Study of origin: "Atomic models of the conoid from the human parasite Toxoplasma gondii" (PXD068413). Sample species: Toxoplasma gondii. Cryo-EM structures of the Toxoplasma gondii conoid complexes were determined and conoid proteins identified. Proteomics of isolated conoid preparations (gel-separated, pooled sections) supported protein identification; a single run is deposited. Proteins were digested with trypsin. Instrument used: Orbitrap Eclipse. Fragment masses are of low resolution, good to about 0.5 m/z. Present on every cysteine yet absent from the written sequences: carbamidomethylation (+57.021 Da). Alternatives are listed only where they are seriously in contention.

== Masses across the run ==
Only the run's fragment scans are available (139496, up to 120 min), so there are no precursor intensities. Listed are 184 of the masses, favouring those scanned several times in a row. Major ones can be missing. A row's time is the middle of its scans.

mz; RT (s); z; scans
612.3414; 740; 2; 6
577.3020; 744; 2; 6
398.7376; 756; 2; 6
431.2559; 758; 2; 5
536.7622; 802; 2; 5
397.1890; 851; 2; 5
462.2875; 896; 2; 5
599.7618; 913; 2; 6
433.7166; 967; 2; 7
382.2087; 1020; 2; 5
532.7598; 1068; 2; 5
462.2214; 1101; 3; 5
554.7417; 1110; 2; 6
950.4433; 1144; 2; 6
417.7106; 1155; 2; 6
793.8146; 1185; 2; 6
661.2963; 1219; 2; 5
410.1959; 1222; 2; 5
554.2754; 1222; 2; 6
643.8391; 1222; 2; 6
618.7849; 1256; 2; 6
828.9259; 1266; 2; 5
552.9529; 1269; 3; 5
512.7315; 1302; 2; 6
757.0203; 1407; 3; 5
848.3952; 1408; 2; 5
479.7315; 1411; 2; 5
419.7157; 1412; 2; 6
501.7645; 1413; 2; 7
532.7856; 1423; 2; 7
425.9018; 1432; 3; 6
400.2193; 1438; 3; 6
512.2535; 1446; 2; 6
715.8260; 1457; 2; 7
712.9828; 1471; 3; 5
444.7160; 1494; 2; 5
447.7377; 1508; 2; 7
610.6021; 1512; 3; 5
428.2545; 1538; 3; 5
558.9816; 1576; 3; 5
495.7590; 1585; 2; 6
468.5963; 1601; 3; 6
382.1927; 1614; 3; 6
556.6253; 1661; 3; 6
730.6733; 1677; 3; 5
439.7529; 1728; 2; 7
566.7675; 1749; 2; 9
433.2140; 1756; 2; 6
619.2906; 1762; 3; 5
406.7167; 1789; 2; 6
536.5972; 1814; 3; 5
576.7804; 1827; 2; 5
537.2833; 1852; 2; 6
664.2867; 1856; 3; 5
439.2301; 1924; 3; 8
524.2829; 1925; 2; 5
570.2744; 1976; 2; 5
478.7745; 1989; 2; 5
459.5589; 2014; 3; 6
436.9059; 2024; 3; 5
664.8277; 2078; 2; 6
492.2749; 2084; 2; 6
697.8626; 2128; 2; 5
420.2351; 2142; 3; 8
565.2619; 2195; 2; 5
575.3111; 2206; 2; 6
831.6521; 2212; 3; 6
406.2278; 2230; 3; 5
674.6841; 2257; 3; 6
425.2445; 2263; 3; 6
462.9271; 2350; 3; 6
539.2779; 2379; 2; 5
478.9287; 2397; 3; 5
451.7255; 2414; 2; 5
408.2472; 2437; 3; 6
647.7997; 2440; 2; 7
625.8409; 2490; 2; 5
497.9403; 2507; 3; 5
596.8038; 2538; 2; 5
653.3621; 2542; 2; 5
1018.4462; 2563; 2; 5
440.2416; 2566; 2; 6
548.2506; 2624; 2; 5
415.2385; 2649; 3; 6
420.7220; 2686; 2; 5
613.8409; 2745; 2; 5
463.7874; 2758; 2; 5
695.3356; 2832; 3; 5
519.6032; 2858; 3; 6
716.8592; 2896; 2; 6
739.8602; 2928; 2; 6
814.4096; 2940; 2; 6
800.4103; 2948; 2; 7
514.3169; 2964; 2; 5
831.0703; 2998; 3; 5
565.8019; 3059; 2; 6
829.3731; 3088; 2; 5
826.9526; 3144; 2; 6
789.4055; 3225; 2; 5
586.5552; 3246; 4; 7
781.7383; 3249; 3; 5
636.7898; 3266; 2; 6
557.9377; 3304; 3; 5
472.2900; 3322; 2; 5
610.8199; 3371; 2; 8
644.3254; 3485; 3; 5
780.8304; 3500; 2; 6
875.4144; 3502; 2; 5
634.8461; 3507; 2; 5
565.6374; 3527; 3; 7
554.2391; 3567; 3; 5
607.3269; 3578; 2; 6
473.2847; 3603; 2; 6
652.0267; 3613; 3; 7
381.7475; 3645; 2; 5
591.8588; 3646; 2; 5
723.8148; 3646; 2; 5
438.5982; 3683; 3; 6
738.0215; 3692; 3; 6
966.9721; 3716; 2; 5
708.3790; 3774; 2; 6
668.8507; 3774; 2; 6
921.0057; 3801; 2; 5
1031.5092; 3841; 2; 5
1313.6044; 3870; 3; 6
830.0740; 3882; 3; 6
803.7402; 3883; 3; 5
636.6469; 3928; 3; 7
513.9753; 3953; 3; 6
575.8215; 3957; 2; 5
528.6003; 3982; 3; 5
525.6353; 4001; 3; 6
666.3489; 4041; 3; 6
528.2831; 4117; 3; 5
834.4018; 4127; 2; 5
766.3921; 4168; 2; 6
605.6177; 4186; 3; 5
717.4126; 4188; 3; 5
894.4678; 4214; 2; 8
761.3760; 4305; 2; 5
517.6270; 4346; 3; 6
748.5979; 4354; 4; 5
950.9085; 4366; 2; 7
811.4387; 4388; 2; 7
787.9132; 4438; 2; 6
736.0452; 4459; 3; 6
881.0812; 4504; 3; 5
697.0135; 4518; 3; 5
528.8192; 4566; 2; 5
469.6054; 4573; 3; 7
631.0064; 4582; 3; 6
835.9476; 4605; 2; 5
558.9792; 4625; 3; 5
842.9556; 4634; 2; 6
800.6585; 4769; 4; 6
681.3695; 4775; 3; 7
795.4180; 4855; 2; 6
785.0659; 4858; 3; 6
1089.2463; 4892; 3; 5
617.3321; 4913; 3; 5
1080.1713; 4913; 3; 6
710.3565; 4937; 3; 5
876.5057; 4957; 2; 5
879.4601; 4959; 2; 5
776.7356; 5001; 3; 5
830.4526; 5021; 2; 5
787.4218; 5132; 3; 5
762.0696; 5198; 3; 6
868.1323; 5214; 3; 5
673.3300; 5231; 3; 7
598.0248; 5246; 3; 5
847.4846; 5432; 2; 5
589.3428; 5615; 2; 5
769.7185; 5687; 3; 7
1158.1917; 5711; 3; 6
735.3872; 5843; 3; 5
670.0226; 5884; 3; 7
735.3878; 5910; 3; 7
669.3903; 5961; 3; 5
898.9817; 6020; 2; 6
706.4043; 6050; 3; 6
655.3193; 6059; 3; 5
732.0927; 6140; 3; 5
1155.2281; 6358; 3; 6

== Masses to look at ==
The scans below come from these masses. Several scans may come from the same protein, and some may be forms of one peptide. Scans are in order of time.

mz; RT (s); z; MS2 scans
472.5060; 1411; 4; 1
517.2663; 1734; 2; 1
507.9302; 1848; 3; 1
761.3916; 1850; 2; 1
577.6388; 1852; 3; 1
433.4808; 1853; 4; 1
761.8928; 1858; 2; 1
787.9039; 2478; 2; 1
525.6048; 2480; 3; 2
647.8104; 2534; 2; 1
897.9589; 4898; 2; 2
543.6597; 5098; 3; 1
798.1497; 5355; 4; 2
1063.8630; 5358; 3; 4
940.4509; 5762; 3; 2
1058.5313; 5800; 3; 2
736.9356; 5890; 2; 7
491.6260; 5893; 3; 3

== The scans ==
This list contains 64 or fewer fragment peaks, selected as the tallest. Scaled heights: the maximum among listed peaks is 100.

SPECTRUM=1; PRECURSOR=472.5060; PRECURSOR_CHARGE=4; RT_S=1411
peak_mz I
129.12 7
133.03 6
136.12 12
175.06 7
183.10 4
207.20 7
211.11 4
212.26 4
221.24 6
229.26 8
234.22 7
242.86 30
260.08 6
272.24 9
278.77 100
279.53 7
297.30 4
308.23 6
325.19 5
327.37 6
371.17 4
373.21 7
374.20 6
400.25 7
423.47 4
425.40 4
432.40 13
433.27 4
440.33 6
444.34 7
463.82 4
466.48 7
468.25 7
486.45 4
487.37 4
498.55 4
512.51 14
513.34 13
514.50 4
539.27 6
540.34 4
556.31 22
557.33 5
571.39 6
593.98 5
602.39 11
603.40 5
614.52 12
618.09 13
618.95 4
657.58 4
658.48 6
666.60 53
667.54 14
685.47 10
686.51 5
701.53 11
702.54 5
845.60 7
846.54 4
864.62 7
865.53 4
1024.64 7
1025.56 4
Top hit: RRQDPPLCYSTLKPR, very high, 99%
Protein: Uncharacterized protein (TGRH88_077910, A0A7J6K5A7)
What each peak is: 129.12 [a1] | 136.12 [immonium Y] | 175.06 [y1] | 272.24 [y2] | 278.77 [b4++] | 400.25 [y3] | 432.40 [b7++] | 512.51 [b8++] | 556.31 [b4] | 557.33 [b4 isotope] | 593.98 [b9++] | 614.52 [y5] | 618.09 [y10++] | 666.60 [y11++] | 701.53 [y6] | 702.54 [y6 isotope] | 864.62 [y7] | 865.53 [y7 isotope] | 1024.64 [y8] | 1025.56 [y8 isotope]

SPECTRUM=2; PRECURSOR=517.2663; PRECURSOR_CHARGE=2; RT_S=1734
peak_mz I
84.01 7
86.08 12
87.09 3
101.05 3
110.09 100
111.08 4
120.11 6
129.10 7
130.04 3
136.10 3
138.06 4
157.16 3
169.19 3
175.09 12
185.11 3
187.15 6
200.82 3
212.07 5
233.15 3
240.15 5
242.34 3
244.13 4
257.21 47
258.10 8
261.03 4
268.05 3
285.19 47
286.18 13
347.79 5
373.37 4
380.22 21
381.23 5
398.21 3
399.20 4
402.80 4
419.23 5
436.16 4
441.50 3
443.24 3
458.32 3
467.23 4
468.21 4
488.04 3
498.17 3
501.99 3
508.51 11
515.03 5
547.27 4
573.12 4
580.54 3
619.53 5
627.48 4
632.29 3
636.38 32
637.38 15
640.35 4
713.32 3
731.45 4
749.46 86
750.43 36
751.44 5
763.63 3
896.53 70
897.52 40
Top hit: HFLSICTR, very high, 99%
Protein: Uncharacterized protein (TGRH88_077910, A0A7J6K5A7)
What each peak is: 86.08 [immonium L/I] | 120.11 [immonium F] | 157.16 [y1-H2O] | 175.09 [y1] | 257.21 [a2] | 285.19 [b2] | 380.22 [b3-H2O] | 381.23 [b3-H2O isotope] | 398.21 [b3] | 419.23 [y3-NH3] | 436.16 [y3] | 467.23 [b4-H2O] | 508.51 [precursor-H2O++] | 636.38 [y5] | 637.38 [y5 isotope] | 731.45 [y6-H2O] | 749.46 [y6] | 750.43 [y6 isotope] | 896.53 [y7] | 897.52 [y7 isotope]

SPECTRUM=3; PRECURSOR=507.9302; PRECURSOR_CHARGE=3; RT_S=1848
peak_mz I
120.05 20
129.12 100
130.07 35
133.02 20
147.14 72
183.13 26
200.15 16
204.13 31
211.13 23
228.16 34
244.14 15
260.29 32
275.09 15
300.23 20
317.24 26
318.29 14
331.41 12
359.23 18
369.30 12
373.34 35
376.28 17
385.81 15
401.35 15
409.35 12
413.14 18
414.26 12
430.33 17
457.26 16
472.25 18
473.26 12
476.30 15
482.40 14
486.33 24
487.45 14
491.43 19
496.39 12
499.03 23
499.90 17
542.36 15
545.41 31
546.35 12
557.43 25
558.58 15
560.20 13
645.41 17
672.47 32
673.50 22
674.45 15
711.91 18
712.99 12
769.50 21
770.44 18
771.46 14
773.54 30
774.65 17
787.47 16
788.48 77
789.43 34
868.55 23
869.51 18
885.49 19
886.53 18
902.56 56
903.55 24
Top hit: VKCNCSTDALLLK, very high, 99%
Protein: Uncharacterized protein (TGRH88_077910, A0A7J6K5A7)
What each peak is: 129.12 [y1-H2O] | 147.14 [y1] | 228.16 [b2] | 260.29 [y2] | 373.34 [y3] | 486.33 [y4] | 557.43 [y5] | 672.47 [y6] | 711.91 [y12++] | 773.54 [y7] | 774.65 [y7 isotope]

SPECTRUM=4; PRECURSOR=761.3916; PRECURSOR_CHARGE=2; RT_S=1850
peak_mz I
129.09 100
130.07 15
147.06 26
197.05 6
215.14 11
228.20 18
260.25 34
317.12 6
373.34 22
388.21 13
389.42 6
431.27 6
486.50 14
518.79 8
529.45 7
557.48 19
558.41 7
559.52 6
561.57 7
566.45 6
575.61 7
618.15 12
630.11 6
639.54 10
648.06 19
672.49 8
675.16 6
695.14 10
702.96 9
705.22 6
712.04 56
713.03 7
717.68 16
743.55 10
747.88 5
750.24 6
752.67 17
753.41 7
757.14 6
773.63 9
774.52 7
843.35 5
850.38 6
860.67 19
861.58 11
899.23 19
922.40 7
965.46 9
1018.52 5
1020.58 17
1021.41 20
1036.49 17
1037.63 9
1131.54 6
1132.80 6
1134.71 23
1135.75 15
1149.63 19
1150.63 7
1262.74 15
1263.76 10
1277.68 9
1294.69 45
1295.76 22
Same neutral mass as scan 3, at another charge and at about the same time. Shared peaks include that scan's y1, y2, y3, y4, y5, y6, y7 and y12++.
Top hit: VKCNCSTDALLLK, very high, 99%
Protein: Uncharacterized protein (TGRH88_077910, A0A7J6K5A7)
What each peak is: 129.09 [y1-H2O] | 147.06 [y1] | 228.20 [b2] | 260.25 [y2] | 373.34 [y3] | 388.21 [b3] | 486.50 [y4] | 518.79 [b9++] | 557.48 [y5] | 558.41 [y5 isotope] | 648.06 [y11++] | 672.49 [y6] | 702.96 [y12-H2O++] | 712.04 [y12++] | 752.67 [precursor-H2O++] | 773.63 [y7] | 850.38 [b7] | 860.67 [y8] | 861.58 [y8 isotope] | 965.46 [b8] | 1018.52 [b9-H2O] | 1020.58 [y9] | 1036.49 [b9] | 1037.63 [b9 isotope] | 1131.54 [b10-H2O] | 1134.71 [y10] | 1135.75 [y10 isotope] | 1149.63 [b10] | 1150.63 [b10 isotope] | 1262.74 [b11] | 1263.76 [b11 isotope] | 1277.68 [y11-NH3] | 1294.69 [y11] | 1295.76 [y11 isotope]

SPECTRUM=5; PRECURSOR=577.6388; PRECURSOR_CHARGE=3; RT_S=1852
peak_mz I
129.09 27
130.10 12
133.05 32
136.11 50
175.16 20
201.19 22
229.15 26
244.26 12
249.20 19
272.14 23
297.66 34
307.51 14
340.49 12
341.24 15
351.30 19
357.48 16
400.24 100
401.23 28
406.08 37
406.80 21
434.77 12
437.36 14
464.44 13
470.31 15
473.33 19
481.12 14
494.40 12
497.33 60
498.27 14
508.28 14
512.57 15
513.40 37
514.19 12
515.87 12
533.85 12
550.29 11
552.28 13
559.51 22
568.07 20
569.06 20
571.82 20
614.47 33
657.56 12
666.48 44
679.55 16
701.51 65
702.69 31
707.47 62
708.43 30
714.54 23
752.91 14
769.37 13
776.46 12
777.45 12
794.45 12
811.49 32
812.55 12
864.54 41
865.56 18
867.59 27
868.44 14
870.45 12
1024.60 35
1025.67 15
Relative to scan 1, the neutral mass is about 156.10 Da lighter. The peaks in common include that scan's y1, y2, y5, y6, y7 and y8. Moved by the same mass, divided by the ion's charge: that scan's b9++ to 515.87 (b8++ here).
Top hit: RQDPPLCYSTLKPR, very high, 99%
Protein: Uncharacterized protein (TGRH88_077910, A0A7J6K5A7)
What each peak is: 129.09 [a1] | 136.11 [immonium Y] | 175.16 [y1] | 249.20 [b4++] | 272.14 [y2] | 297.66 [b5++] | 351.30 [y6++] | 400.24 [b3 or y3] | 497.33 [b4] | 498.27 [b4 isotope] | 513.40 [y4] | 515.87 [b8++] | 550.29 [b9-H2O++] | 559.51 [b9++] | 571.82 [precursor-H2O+++] | 614.47 [y5] | 657.56 [b11-H2O++ or y11-H2O++] | 666.48 [y11++ or b11++] | 701.51 [y6] | 702.69 [y6 isotope] | 707.47 [b6] | 708.43 [b6 isotope] | 864.54 [y7] | 865.56 [y7 isotope] | 867.59 [b7] | 868.44 [b7 isotope] | 1024.60 [y8] | 1025.67 [y8 isotope]

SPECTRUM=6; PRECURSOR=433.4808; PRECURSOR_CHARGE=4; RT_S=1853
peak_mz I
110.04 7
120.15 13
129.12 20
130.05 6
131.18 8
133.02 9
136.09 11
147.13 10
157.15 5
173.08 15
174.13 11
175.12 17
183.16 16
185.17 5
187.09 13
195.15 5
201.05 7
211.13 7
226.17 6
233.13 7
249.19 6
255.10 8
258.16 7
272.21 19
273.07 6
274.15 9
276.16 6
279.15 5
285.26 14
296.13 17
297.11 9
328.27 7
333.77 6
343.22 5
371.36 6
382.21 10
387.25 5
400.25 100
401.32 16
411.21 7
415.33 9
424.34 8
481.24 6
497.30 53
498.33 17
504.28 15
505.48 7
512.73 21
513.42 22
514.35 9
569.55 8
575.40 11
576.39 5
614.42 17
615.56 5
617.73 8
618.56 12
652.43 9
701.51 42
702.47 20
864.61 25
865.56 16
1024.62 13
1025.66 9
Same neutral mass as scan 5, in a different charge state and at about the same time. The peaks in common include scan 5's b4++, y1, y2, y4, y5, y6, y7 and y8.
Top hit: RQDPPLCYSTLKPR, very high, 99%
Protein: Uncharacterized protein (TGRH88_077910, A0A7J6K5A7)
What each peak is: 129.12 [a1] | 136.09 [immonium Y] | 157.15 [y1-H2O] | 175.12 [y1] | 249.19 [b4++] | 255.10 [y2-NH3] | 272.21 [y2] | 285.26 [b2] | 382.21 [b3-H2O or y3-H2O] | 400.25 [b3 or y3] | 497.30 [b4] | 498.33 [b4 isotope] | 512.73 [y8++] | 513.42 [y4] | 514.35 [y4 isotope] | 569.55 [y9++] | 614.42 [y5] | 615.56 [y5 isotope] | 701.51 [y6] | 702.47 [y6 isotope] | 864.61 [y7] | 865.56 [y7 isotope] | 1024.62 [y8] | 1025.66 [y8 isotope]

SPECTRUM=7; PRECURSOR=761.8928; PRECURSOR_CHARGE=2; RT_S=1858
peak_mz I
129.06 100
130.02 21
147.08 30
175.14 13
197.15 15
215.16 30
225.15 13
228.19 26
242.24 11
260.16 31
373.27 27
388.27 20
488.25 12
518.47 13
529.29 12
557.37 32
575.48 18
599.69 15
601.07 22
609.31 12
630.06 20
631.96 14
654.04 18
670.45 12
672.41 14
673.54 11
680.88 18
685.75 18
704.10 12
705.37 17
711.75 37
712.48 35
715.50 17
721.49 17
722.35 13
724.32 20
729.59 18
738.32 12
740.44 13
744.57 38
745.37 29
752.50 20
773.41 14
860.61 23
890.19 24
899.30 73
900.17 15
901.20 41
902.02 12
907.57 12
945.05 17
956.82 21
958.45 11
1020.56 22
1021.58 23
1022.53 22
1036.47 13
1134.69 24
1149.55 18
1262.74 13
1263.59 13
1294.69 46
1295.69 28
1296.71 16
Top hit: VKCNCSTDALLLK via the M+1 peak, very high, 99%
Protein: Uncharacterized protein (TGRH88_077910, A0A7J6K5A7)
What each peak is: 129.06 [y1-H2O] | 147.08 [y1] | 228.19 [b2] | 242.24 [y2-H2O] | 260.16 [y2] | 373.27 [y3] | 388.27 [b3] | 557.37 [y5] | 631.96 [b11++] | 672.41 [y6] | 711.75 [y12++] | 752.50 [precursor-H2O++] | 773.41 [y7] | 860.61 [y8] | 1020.56 [y9] | 1036.47 [b9] | 1134.69 [y10] | 1149.55 [b10] | 1262.74 [b11] | 1263.59 [b11 isotope] | 1294.69 [y11] | 1295.69 [y11 isotope]

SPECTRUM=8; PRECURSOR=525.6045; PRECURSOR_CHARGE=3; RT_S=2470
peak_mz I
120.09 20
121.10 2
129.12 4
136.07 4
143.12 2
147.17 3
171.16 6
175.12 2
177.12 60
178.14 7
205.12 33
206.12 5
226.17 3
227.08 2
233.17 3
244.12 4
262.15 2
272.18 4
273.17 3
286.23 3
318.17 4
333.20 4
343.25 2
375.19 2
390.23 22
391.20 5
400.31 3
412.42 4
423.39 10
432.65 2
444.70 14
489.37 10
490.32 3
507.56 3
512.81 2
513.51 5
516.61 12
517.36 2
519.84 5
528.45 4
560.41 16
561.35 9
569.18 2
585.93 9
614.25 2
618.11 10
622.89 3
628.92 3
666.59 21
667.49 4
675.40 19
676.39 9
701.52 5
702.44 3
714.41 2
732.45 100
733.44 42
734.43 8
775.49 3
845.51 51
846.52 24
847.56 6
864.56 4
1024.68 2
Against scan 6, this peptide measures about 156.10 Da lighter. Recurring here: scan 6's y1, y2, y5, y6, y7, y8 and y8++.
Top hit: QDPPLCYSTLKPR, very high, 99%
Protein: Uncharacterized protein (TGRH88_077910, A0A7J6K5A7)
What each peak is: 136.07 [immonium Y] | 175.12 [y1] | 226.17 [b2-H2O] | 244.12 [b2] | 272.18 [y2] | 400.31 [y3] | 444.70 [y11+++] | 512.81 [y8++] | 560.41 [y9-H2O++] | 614.25 [y5] | 618.11 [y10++] | 666.59 [y11++] | 701.52 [y6] | 702.44 [y6 isotope] | 864.56 [y7] | 1024.68 [y8]

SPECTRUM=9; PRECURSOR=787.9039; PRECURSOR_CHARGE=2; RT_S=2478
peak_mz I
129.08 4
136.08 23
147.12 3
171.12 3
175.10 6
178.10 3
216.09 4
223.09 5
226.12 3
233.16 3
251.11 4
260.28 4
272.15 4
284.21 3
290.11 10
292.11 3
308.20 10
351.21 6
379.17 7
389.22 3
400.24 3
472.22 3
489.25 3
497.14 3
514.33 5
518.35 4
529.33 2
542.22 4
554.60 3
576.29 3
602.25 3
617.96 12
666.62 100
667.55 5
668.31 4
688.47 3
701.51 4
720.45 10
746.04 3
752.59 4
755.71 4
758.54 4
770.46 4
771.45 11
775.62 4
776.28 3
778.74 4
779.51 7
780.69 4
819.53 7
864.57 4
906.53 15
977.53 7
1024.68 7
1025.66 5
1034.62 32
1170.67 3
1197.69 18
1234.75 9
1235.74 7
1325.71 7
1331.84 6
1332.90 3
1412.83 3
The same neutral mass as scan 8, at another charge and at about the same time. Recurring here: that scan's y1, y2, y3, y6, y7, y8, y10++ and y11++.
Top hit: QDPPLCYSTLKPR, very high, 99%
Protein: Uncharacterized protein (TGRH88_077910, A0A7J6K5A7)
What each peak is: 136.08 [immonium Y] | 175.10 [y1] | 216.09 [a2] | 226.12 [b2-H2O] | 272.15 [y2] | 400.24 [y3] | 617.96 [y10++] | 666.62 [y11++] | 701.51 [y6] | 864.57 [y7] | 1024.68 [y8] | 1025.66 [y8 isotope] | 1034.62 [a9] | 1234.75 [y10] | 1235.74 [y10 isotope] | 1331.84 [y11] | 1332.90 [y11 isotope]

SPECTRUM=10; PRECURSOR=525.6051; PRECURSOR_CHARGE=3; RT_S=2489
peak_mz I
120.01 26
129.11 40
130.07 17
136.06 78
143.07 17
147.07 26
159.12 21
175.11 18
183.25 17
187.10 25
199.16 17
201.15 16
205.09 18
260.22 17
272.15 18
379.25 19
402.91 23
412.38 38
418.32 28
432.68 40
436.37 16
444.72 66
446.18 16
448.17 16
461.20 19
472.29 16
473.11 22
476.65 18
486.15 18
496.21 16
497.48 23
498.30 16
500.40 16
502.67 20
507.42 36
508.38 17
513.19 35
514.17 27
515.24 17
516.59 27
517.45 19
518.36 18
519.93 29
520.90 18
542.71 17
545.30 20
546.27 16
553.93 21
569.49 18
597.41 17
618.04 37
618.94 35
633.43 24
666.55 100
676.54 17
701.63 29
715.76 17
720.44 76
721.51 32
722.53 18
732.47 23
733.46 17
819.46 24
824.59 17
Same neutral mass as scan 9, at another charge and at about the same time. Shared peaks include that scan's y1, y2, y10++ and y11++.
Top hit: QDPPLCYSTLKPR, very high, 99%
Protein: Uncharacterized protein (TGRH88_077910, A0A7J6K5A7)
What each peak is: 136.06 [immonium Y] | 175.11 [y1] | 272.15 [y2] | 412.38 [y10+++] | 432.68 [y7++] | 444.72 [y11+++] | 513.19 [y4 or y8++] | 519.93 [precursor-H2O+++] | 569.49 [y9++] | 597.41 [y5-NH3] | 618.04 [y10++] | 666.55 [y11++]

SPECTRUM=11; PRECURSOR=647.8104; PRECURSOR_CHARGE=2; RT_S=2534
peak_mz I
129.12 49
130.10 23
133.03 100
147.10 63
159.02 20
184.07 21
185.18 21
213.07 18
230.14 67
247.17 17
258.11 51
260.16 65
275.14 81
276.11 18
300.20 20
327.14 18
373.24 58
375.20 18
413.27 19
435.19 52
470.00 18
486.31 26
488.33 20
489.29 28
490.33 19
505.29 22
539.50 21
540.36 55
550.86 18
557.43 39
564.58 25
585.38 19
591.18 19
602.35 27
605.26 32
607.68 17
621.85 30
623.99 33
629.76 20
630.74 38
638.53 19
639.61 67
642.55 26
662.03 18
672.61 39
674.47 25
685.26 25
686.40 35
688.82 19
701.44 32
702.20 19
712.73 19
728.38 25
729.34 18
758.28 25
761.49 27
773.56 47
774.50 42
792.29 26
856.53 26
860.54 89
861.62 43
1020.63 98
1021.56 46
Compared with scan 4, this peptide measures about 227.16 Da lighter. Shared peaks include scan 4's y2, y3, y4, y5, y6, y7, y8 and y9.
Top hit: CNCSTDALLLK, very high, 99%
Protein: Uncharacterized protein (TGRH88_077910, A0A7J6K5A7)
What each peak is: 129.12 [y1-H2O] | 133.03 [a1] | 147.10 [y1] | 247.17 [a2] | 258.11 [b2-NH3] | 260.16 [y2] | 275.14 [b2] | 373.24 [y3] | 435.19 [b3] | 486.31 [y4] | 557.43 [y5] | 605.26 [b5-H2O] | 672.61 [y6] | 773.56 [y7] | 792.29 [b7-NH3] | 860.54 [y8] | 861.62 [y8 isotope] | 1020.63 [y9] | 1021.56 [y9 isotope]

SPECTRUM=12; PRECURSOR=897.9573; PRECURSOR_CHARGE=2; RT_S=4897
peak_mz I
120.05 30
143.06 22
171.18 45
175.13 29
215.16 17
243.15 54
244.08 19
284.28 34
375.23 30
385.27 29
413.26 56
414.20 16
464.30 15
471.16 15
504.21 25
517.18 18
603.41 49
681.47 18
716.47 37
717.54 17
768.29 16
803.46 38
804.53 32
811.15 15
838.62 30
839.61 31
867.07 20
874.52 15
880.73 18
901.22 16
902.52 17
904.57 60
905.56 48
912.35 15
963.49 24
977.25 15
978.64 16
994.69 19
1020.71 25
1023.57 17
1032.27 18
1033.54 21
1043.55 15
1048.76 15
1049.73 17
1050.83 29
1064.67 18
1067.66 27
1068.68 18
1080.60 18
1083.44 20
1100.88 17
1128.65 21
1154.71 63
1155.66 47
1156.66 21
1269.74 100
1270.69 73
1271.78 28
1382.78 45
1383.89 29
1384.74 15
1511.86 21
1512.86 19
Top hit: AVLEIDSYTSIVEAER, very high, 99%
Protein: Uncharacterized protein (TGRH88_077910, A0A7J6K5A7)
What each peak is: 143.06 [a2] | 171.18 [b2] | 175.13 [y1] | 284.28 [b3] | 375.23 [y3] | 385.27 [a4] | 413.26 [b4] | 414.20 [b4 isotope] | 504.21 [y4] | 603.41 [y5] | 716.47 [y6] | 717.54 [y6 isotope] | 803.46 [y7] | 904.57 [y8] | 1067.66 [y9] | 1068.68 [y9 isotope] | 1154.71 [y10] | 1155.66 [y10 isotope] | 1269.74 [y11] | 1270.69 [y11 isotope] | 1382.78 [y12] | 1383.89 [y12 isotope] | 1511.86 [y13] | 1512.86 [y13 isotope]

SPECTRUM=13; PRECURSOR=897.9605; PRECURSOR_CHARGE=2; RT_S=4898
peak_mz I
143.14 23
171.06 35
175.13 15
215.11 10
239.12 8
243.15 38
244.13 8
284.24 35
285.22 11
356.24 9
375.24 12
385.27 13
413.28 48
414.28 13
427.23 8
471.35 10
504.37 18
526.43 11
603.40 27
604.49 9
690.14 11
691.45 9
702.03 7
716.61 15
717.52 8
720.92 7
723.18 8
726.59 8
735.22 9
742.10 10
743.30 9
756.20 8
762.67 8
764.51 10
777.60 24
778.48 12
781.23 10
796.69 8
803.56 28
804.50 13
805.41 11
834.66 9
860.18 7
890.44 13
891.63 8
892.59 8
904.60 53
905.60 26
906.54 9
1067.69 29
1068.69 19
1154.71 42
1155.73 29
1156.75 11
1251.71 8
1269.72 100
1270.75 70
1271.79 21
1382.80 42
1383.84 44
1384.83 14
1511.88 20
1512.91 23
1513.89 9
Same precursor as scan 12 and at about the same time. Recurring here: that scan's y6, y7, y8, y9, y10, y11, y12 and y13.
Top hit: AVLEIDSYTSIVEAER, very high, 99%
Protein: Uncharacterized protein (TGRH88_077910, A0A7J6K5A7)
What each peak is: 143.14 [a2] | 171.06 [b2] | 175.13 [y1] | 284.24 [b3] | 375.24 [y3] | 385.27 [a4] | 413.28 [b4] | 414.28 [b4 isotope] | 504.37 [y4] | 526.43 [b5] | 603.40 [y5] | 604.49 [y5 isotope] | 716.61 [y6] | 717.52 [y6 isotope] | 803.56 [y7] | 804.50 [y7 isotope] | 904.60 [y8] | 905.60 [y8 isotope] | 1067.69 [y9] | 1068.69 [y9 isotope] | 1154.71 [y10] | 1155.73 [y10 isotope] | 1251.71 [y11-H2O] | 1269.72 [y11] | 1270.75 [y11 isotope] | 1382.80 [y12] | 1383.84 [y12 isotope] | 1511.88 [y13]

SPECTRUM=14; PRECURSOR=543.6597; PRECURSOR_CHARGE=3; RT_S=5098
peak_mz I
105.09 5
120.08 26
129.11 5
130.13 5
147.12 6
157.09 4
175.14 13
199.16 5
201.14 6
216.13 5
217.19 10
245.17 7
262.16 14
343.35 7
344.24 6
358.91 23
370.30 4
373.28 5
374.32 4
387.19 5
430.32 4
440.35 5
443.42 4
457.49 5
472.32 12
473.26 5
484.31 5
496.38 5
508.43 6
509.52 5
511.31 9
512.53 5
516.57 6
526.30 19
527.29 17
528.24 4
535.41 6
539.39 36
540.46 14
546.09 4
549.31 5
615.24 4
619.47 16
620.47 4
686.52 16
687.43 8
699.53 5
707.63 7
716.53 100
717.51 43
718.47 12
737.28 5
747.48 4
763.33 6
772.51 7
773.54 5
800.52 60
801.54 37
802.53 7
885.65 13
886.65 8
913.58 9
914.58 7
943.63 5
Top hit: RVSPVFNIPFVVVR, very high, 99%
Protein: Uncharacterized protein (TGRH88_077910, A0A7J6K5A7)
What each peak is: 120.08 [immonium F] | 175.14 [y1] | 343.35 [b3] | 358.91 [y6++] | 373.28 [y3] | 440.35 [b4] | 457.49 [b8++] | 472.32 [y4 or y8++] | 511.31 [a5] | 539.39 [b5] | 540.46 [b5 isotope] | 546.09 [y9++] | 619.47 [y5] | 620.47 [y5 isotope] | 686.52 [b6] | 716.53 [y6] | 717.51 [y6 isotope] | 800.52 [b7] | 801.54 [b7 isotope] | 913.58 [b8] | 943.63 [y8]

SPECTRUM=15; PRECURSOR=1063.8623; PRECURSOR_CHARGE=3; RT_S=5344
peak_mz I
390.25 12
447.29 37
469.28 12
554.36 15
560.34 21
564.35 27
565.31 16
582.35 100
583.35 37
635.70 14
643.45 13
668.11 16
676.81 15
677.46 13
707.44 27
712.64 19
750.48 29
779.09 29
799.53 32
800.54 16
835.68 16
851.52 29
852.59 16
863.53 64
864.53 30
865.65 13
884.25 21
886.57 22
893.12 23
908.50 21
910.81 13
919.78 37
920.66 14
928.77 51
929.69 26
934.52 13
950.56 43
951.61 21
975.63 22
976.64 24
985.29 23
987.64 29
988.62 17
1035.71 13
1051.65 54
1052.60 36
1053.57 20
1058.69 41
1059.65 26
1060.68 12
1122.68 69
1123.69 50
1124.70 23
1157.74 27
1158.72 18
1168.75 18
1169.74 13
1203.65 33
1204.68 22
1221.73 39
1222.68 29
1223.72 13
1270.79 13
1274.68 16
Top hit: HETTLPATGPYTTADLDALVATSGVM[Oxidation]IGTNR, very high, 99%
Protein: Uncharacterized protein (TGRH88_077910, A0A7J6K5A7)
What each peak is: 390.25 [y3] | 447.29 [y4] | 469.28 [b4] | 554.36 [a5] | 560.34 [y5] | 564.35 [b5-H2O] | 582.35 [b5] | 583.35 [b5 isotope] | 668.11 [y13++] | 707.44 [y6] | 750.48 [b7] | 779.09 [b15++] | 835.68 [b16++] | 851.52 [b8] | 852.59 [b8 isotope] | 863.53 [y8] | 864.53 [y8 isotope] | 884.25 [b17-H2O++] | 893.12 [b17++] | 908.50 [b9] | 910.81 [y18++] | 928.77 [b18++] | 950.56 [y9] | 951.61 [y9 isotope] | 985.29 [b19++] | 1051.65 [y10] | 1052.60 [y10 isotope] | 1122.68 [y11] | 1123.69 [y11 isotope] | 1168.75 [b11] | 1169.74 [b11 isotope] | 1203.65 [y12-H2O] | 1221.73 [y12] | 1222.68 [y12 isotope]

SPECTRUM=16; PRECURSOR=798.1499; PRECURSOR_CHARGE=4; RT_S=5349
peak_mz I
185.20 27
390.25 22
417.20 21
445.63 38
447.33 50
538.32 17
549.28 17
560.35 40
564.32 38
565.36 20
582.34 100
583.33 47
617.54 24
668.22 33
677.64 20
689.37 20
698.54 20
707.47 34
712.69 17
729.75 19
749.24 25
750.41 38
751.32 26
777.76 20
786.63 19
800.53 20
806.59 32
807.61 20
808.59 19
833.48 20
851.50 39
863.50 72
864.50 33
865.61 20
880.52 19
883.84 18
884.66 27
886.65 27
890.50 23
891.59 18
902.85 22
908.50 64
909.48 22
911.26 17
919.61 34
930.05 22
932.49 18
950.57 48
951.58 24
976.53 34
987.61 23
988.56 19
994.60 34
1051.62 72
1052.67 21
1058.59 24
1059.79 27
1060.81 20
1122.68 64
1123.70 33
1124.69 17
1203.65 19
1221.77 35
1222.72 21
The same neutral mass as scan 15, in a different charge state and at about the same time. Recurring here: scan 15's y5, y6, y8, y9, y10, y11, y12 and y13++.
Top hit: HETTLPATGPYTTADLDALVATSGVM[Oxidation]IGTNR, very high, 99%
Protein: Uncharacterized protein (TGRH88_077910, A0A7J6K5A7)
What each peak is: 390.25 [y3] | 447.33 [y4] | 560.35 [y5] | 582.34 [b5] | 583.33 [b5 isotope] | 668.22 [y13++] | 707.47 [y6] | 750.41 [b7] | 806.59 [y7] | 807.61 [y7 isotope] | 833.48 [b8-H2O] | 851.50 [b8] | 863.50 [y8] | 864.50 [y8 isotope] | 880.52 [a9] | 890.50 [b9-H2O] | 908.50 [b9] | 909.48 [b9 isotope] | 919.61 [b18-H2O++] | 950.57 [y9] | 951.58 [y9 isotope] | 987.61 [b10-H2O] | 988.56 [b10-H2O isotope] | 1051.62 [y10] | 1052.67 [y10 isotope] | 1122.68 [y11] | 1123.70 [y11 isotope] | 1221.77 [y12] | 1222.72 [y12 isotope]

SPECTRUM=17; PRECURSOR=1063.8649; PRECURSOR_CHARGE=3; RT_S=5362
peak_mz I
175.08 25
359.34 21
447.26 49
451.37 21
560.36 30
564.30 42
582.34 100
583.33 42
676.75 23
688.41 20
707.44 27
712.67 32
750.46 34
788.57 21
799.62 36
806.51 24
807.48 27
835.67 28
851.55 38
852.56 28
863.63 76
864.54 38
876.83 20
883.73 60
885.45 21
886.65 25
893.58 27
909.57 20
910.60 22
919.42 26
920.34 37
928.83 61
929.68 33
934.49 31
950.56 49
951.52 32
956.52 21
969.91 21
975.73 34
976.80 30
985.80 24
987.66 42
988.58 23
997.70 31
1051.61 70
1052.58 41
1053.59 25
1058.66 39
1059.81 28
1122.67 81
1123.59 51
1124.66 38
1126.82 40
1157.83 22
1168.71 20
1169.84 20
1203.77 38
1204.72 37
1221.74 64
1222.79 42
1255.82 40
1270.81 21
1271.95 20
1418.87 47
Same neutral mass as scan 16, at another charge and at about the same time. Shared peaks include scan 16's y5, y6, y7, y8, y9, y10, y11 and y12.
Top hit: HETTLPATGPYTTADLDALVATSGVM[Oxidation]IGTNR, very high, 99%
Protein: Uncharacterized protein (TGRH88_077910, A0A7J6K5A7)
What each peak is: 175.08 [y1] | 447.26 [y4] | 451.37 [b4-H2O] | 560.36 [y5] | 582.34 [b5] | 583.33 [b5 isotope] | 707.44 [y6] | 750.46 [b7] | 788.57 [y7-H2O] | 806.51 [y7] | 835.67 [b16++] | 851.55 [b8] | 863.63 [y8] | 864.54 [y8 isotope] | 910.60 [y18++] | 928.83 [b18++] | 950.56 [y9] | 951.52 [y9 isotope] | 1051.61 [y10] | 1052.58 [y10 isotope] | 1122.67 [y11] | 1123.59 [y11 isotope] | 1168.71 [b11] | 1221.74 [y12] | 1222.79 [y12 isotope]

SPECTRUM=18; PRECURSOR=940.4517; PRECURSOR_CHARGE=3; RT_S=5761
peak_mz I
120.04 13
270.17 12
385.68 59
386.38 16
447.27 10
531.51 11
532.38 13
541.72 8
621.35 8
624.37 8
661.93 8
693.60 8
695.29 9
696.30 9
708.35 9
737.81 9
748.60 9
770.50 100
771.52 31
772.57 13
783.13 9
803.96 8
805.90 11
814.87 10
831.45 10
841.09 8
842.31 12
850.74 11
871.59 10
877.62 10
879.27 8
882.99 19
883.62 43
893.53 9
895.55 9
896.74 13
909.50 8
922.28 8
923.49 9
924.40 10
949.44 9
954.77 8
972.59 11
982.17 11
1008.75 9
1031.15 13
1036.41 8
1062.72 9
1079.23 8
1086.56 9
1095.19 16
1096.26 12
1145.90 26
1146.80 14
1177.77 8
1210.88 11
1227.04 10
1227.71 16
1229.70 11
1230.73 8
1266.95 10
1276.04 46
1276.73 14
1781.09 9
Top hit: DGPPYTEVDFLDQLGSLSDPPEGSRK, high, 90%
Protein: Uncharacterized protein (TGRH88_077910, A0A7J6K5A7)
What each peak is: 120.04 [immonium F] | 270.17 [b3] | 385.68 [y7++] | 447.27 [y4] | 770.50 [y7] | 771.52 [y7 isotope] | 831.45 [a8] | 841.09 [y16-H2O++] | 923.49 [y17++] | 924.40 [b17++] | 972.59 [y9] | 1095.19 [y20++] | 1145.90 [y21++] | 1227.04 [y22++] | 1229.70 [y12] | 1230.73 [y12 isotope] | 1276.04 [y23++]

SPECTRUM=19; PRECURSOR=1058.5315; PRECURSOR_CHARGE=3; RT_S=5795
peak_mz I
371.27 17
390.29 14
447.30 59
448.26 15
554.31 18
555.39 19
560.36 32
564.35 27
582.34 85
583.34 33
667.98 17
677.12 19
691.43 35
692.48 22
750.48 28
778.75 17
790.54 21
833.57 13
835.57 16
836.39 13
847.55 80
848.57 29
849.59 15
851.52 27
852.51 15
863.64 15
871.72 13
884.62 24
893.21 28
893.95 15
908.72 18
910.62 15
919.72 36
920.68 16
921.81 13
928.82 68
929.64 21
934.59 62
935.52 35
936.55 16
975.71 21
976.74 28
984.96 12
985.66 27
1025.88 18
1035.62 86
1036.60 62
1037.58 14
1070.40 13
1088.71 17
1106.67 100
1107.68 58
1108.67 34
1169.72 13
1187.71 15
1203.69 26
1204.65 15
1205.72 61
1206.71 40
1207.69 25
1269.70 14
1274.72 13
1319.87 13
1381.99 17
Compared with scan 15, the neutral mass is about 15.99 Da lighter. Shared peaks include scan 15's b8, b16++, b17++, b18++, b19++, y3, y4 and y5. Moved by the same mass: scan 15's y6 to 691.43, y8 to 847.55, y9 to 934.59, y10 to 1035.62, y11 to 1106.67.
Top hit: HETTLPATGPYTTADLDALVATSGVMIGTNR, very high, 99%
Protein: Uncharacterized protein (TGRH88_077910, A0A7J6K5A7)
What each peak is: 390.29 [y3] | 447.30 [y4] | 448.26 [y4 isotope] | 560.36 [y5] | 564.35 [b5-H2O] | 582.34 [b5] | 583.34 [b5 isotope] | 691.43 [y6] | 750.48 [b7] | 790.54 [y7] | 833.57 [b8-H2O] | 835.57 [b16++] | 847.55 [y8] | 848.57 [y8 isotope] | 851.52 [b8] | 852.51 [b8 isotope] | 893.21 [b17++] | 919.72 [b18-H2O++] | 928.82 [b18++] | 934.59 [y9] | 935.52 [y9 isotope] | 984.96 [b19++] | 1035.62 [y10] | 1036.60 [y10 isotope] | 1070.40 [b21++] | 1106.67 [y11] | 1107.68 [y11 isotope] | 1187.71 [y12-H2O] | 1205.72 [y12] | 1206.71 [y12 isotope] | 1269.70 [b12]

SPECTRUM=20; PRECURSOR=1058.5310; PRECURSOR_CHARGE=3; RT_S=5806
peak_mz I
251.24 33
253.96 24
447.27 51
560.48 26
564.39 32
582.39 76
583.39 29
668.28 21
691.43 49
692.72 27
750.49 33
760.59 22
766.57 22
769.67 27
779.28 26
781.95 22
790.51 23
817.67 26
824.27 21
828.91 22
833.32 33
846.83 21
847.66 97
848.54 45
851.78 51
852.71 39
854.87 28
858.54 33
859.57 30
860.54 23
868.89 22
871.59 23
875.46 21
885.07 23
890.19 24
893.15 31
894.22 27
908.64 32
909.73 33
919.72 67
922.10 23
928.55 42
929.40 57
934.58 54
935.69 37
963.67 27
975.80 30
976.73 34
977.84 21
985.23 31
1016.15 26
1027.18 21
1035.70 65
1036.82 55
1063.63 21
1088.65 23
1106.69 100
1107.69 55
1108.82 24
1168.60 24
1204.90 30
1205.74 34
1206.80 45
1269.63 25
Same precursor as scan 19 and at about the same time. The peaks in common include that scan's y5, y6, y7, y8, y9, y10, y11 and y12.
Top hit: HETTLPATGPYTTADLDALVATSGVMIGTNR, very high, 99%
Protein: Uncharacterized protein (TGRH88_077910, A0A7J6K5A7)
What each peak is: 447.27 [y4] | 560.48 [y5] | 564.39 [b5-H2O] | 582.39 [b5] | 583.39 [b5 isotope] | 691.43 [y6] | 750.49 [b7] | 779.28 [b15++] | 790.51 [y7] | 847.66 [y8] | 848.54 [y8 isotope] | 893.15 [b17++] | 908.64 [b9] | 919.72 [b18-H2O++] | 928.55 [b18++] | 934.58 [y9] | 935.69 [y9 isotope] | 985.23 [b19++] | 1035.70 [y10] | 1088.65 [y11-H2O] | 1106.69 [y11] | 1107.69 [y11 isotope] | 1168.60 [b11] | 1205.74 [y12] | 1269.63 [b12]

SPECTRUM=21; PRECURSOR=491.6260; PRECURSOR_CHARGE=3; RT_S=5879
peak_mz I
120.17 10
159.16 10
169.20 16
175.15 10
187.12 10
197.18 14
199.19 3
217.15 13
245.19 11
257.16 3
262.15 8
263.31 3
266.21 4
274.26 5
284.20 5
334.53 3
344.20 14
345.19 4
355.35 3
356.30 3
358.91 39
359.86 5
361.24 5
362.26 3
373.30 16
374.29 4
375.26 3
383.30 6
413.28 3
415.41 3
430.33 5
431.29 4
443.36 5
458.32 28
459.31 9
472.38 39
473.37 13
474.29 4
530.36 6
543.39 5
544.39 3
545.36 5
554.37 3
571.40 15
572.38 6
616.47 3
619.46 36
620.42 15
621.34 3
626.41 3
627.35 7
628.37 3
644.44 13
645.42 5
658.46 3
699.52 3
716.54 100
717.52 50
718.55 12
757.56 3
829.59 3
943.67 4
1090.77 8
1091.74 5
Compared with scan 14, the neutral mass is about 156.10 Da lighter. The peaks in common include scan 14's y1, y3, y5, y6, y6++ and y8. Moved by the same mass: scan 14's b3 to 187.12 (b2 here), b4 to 284.20 (b3 here), b5 to 383.30 (b4 here), b6 to 530.36 (b5 here), b7 to 644.44 (b6 here).
Top hit: VSPVFNIPFVVVR, very high, 99%
Protein: Uncharacterized protein (TGRH88_077910, A0A7J6K5A7)
What each peak is: 120.17 [immonium F] | 159.16 [a2] | 169.20 [b2-H2O] | 175.15 [y1] | 187.12 [b2] | 266.21 [b3-H2O] | 274.26 [y2] | 284.20 [b3] | 356.30 [y3-NH3] | 358.91 [y6++] | 373.30 [y3] | 374.29 [y3 isotope] | 383.30 [b4] | 415.41 [y7++] | 472.38 [y4] | 473.37 [y4 isotope] | 530.36 [b5] | 619.46 [y5] | 620.42 [y5 isotope] | 626.41 [b6-H2O] | 627.35 [b6-NH3] | 628.37 [b6-NH3 isotope] | 644.44 [b6] | 645.42 [b6 isotope] | 699.52 [y6-NH3] | 716.54 [y6] | 717.52 [y6 isotope] | 757.56 [b7] | 829.59 [y7] | 943.67 [y8] | 1090.77 [y9] | 1091.74 [y9 isotope]

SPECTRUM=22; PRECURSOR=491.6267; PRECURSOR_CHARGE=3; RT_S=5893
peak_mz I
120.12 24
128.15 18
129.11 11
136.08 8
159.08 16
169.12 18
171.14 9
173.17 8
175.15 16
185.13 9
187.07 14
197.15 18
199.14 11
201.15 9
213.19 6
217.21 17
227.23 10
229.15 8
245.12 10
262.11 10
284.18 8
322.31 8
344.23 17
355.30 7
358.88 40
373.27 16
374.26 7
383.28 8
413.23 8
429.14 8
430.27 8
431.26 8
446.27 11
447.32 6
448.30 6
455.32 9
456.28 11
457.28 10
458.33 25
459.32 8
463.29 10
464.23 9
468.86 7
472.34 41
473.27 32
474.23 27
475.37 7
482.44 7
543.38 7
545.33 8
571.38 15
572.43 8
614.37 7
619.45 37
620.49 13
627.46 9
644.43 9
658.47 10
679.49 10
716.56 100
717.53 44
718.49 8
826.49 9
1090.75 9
The same precursor as scan 21 and at about the same time. Shared peaks include that scan's b4, y1, y3, y4, y5, y6, y6++ and y9.
Top hit: VSPVFNIPFVVVR, very high, 99%
Protein: Uncharacterized protein (TGRH88_077910, A0A7J6K5A7)
What each peak is: 120.12 [immonium F] | 159.08 [a2] | 169.12 [b2-H2O] | 175.15 [y1] | 187.07 [b2] | 284.18 [b3] | 358.88 [y6++] | 373.27 [y3] | 383.28 [b4] | 455.32 [y4-NH3] | 472.34 [y4] | 619.45 [y5] | 620.49 [y5 isotope] | 716.56 [y6] | 717.53 [y6 isotope] | 1090.75 [y9]

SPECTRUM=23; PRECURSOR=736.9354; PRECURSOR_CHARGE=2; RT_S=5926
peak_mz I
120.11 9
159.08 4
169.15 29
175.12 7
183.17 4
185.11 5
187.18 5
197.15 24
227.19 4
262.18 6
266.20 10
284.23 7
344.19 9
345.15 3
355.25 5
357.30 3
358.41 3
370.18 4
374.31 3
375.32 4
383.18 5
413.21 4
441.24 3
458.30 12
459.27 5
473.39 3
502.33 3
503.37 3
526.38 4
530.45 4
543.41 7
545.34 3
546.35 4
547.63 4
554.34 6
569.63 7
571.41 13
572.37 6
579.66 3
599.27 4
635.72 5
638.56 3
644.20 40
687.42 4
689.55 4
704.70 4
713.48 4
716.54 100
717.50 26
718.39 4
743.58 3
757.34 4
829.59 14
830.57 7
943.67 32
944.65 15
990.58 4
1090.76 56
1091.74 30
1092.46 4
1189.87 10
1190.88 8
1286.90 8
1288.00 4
Same neutral mass as scan 21, in a different charge state. Recurring here: that scan's b3, b4, b5, y1, y6, y7, y8 and y9.
Top hit: VSPVFNIPFVVVR, very high, 99%
Protein: Uncharacterized protein (TGRH88_077910, A0A7J6K5A7)
What each peak is: 120.11 [immonium F] | 169.15 [b2-H2O] | 175.12 [y1] | 187.18 [b2] | 266.20 [b3-H2O] | 284.23 [b3] | 383.18 [b4] | 502.33 [a5] | 530.45 [b5] | 644.20 [y11++] | 716.54 [y6] | 717.50 [y6 isotope] | 829.59 [y7] | 830.57 [y7 isotope] | 943.67 [y8] | 944.65 [y8 isotope] | 1090.76 [y9] | 1091.74 [y9 isotope] | 1189.87 [y10] | 1190.88 [y10 isotope] | 1286.90 [y11] | 1288.00 [y11 isotope]

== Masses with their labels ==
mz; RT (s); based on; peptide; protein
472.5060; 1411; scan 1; RRQDPPLCYSTLKPR; Uncharacterized protein (A0A7J6K5A7)
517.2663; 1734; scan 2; HFLSICTR; Uncharacterized protein (A0A7J6K5A7)
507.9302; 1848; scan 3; VKCNCSTDALLLK; Uncharacterized protein (A0A7J6K5A7)
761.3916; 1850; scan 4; VKCNCSTDALLLK; Uncharacterized protein (A0A7J6K5A7)
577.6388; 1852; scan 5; RQDPPLCYSTLKPR; Uncharacterized protein (A0A7J6K5A7)
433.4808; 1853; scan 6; RQDPPLCYSTLKPR; Uncharacterized protein (A0A7J6K5A7)
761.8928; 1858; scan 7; VKCNCSTDALLLK via the M+1 peak; Uncharacterized protein (A0A7J6K5A7)
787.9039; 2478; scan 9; QDPPLCYSTLKPR; Uncharacterized protein (A0A7J6K5A7)
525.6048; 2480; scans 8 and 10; QDPPLCYSTLKPR; Uncharacterized protein (A0A7J6K5A7)
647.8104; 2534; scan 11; CNCSTDALLLK; Uncharacterized protein (A0A7J6K5A7)
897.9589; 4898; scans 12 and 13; AVLEIDSYTSIVEAER; Uncharacterized protein (A0A7J6K5A7)
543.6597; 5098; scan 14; RVSPVFNIPFVVVR; Uncharacterized protein (A0A7J6K5A7)
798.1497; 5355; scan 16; HETTLPATGPYTTADLDALVATSGVM[Oxidation]IGTNR; Uncharacterized protein (A0A7J6K5A7)
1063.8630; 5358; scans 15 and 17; HETTLPATGPYTTADLDALVATSGVM[Oxidation]IGTNR; Uncharacterized protein (A0A7J6K5A7)
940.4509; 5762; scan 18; DGPPYTEVDFLDQLGSLSDPPEGSRK; Uncharacterized protein (A0A7J6K5A7)
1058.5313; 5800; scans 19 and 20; HETTLPATGPYTTADLDALVATSGVMIGTNR; Uncharacterized protein (A0A7J6K5A7)
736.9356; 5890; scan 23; VSPVFNIPFVVVR; Uncharacterized protein (A0A7J6K5A7)
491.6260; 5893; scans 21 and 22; VSPVFNIPFVVVR; Uncharacterized protein (A0A7J6K5A7)

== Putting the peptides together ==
- Scans 1, 2, 3, 4, 5, 6, 7, 8, 9, 10, 11, 12, 13, 14, 15, 16, 17, 18, 19, 20, 21, 22 and 23: 11 peptides of Uncharacterized protein (TGRH88_077910, A0A7J6K5A7). These scans cover residues 137-162, 165-180, 207-219, 230-237, 264-277 and 281-326 of its 674 residues.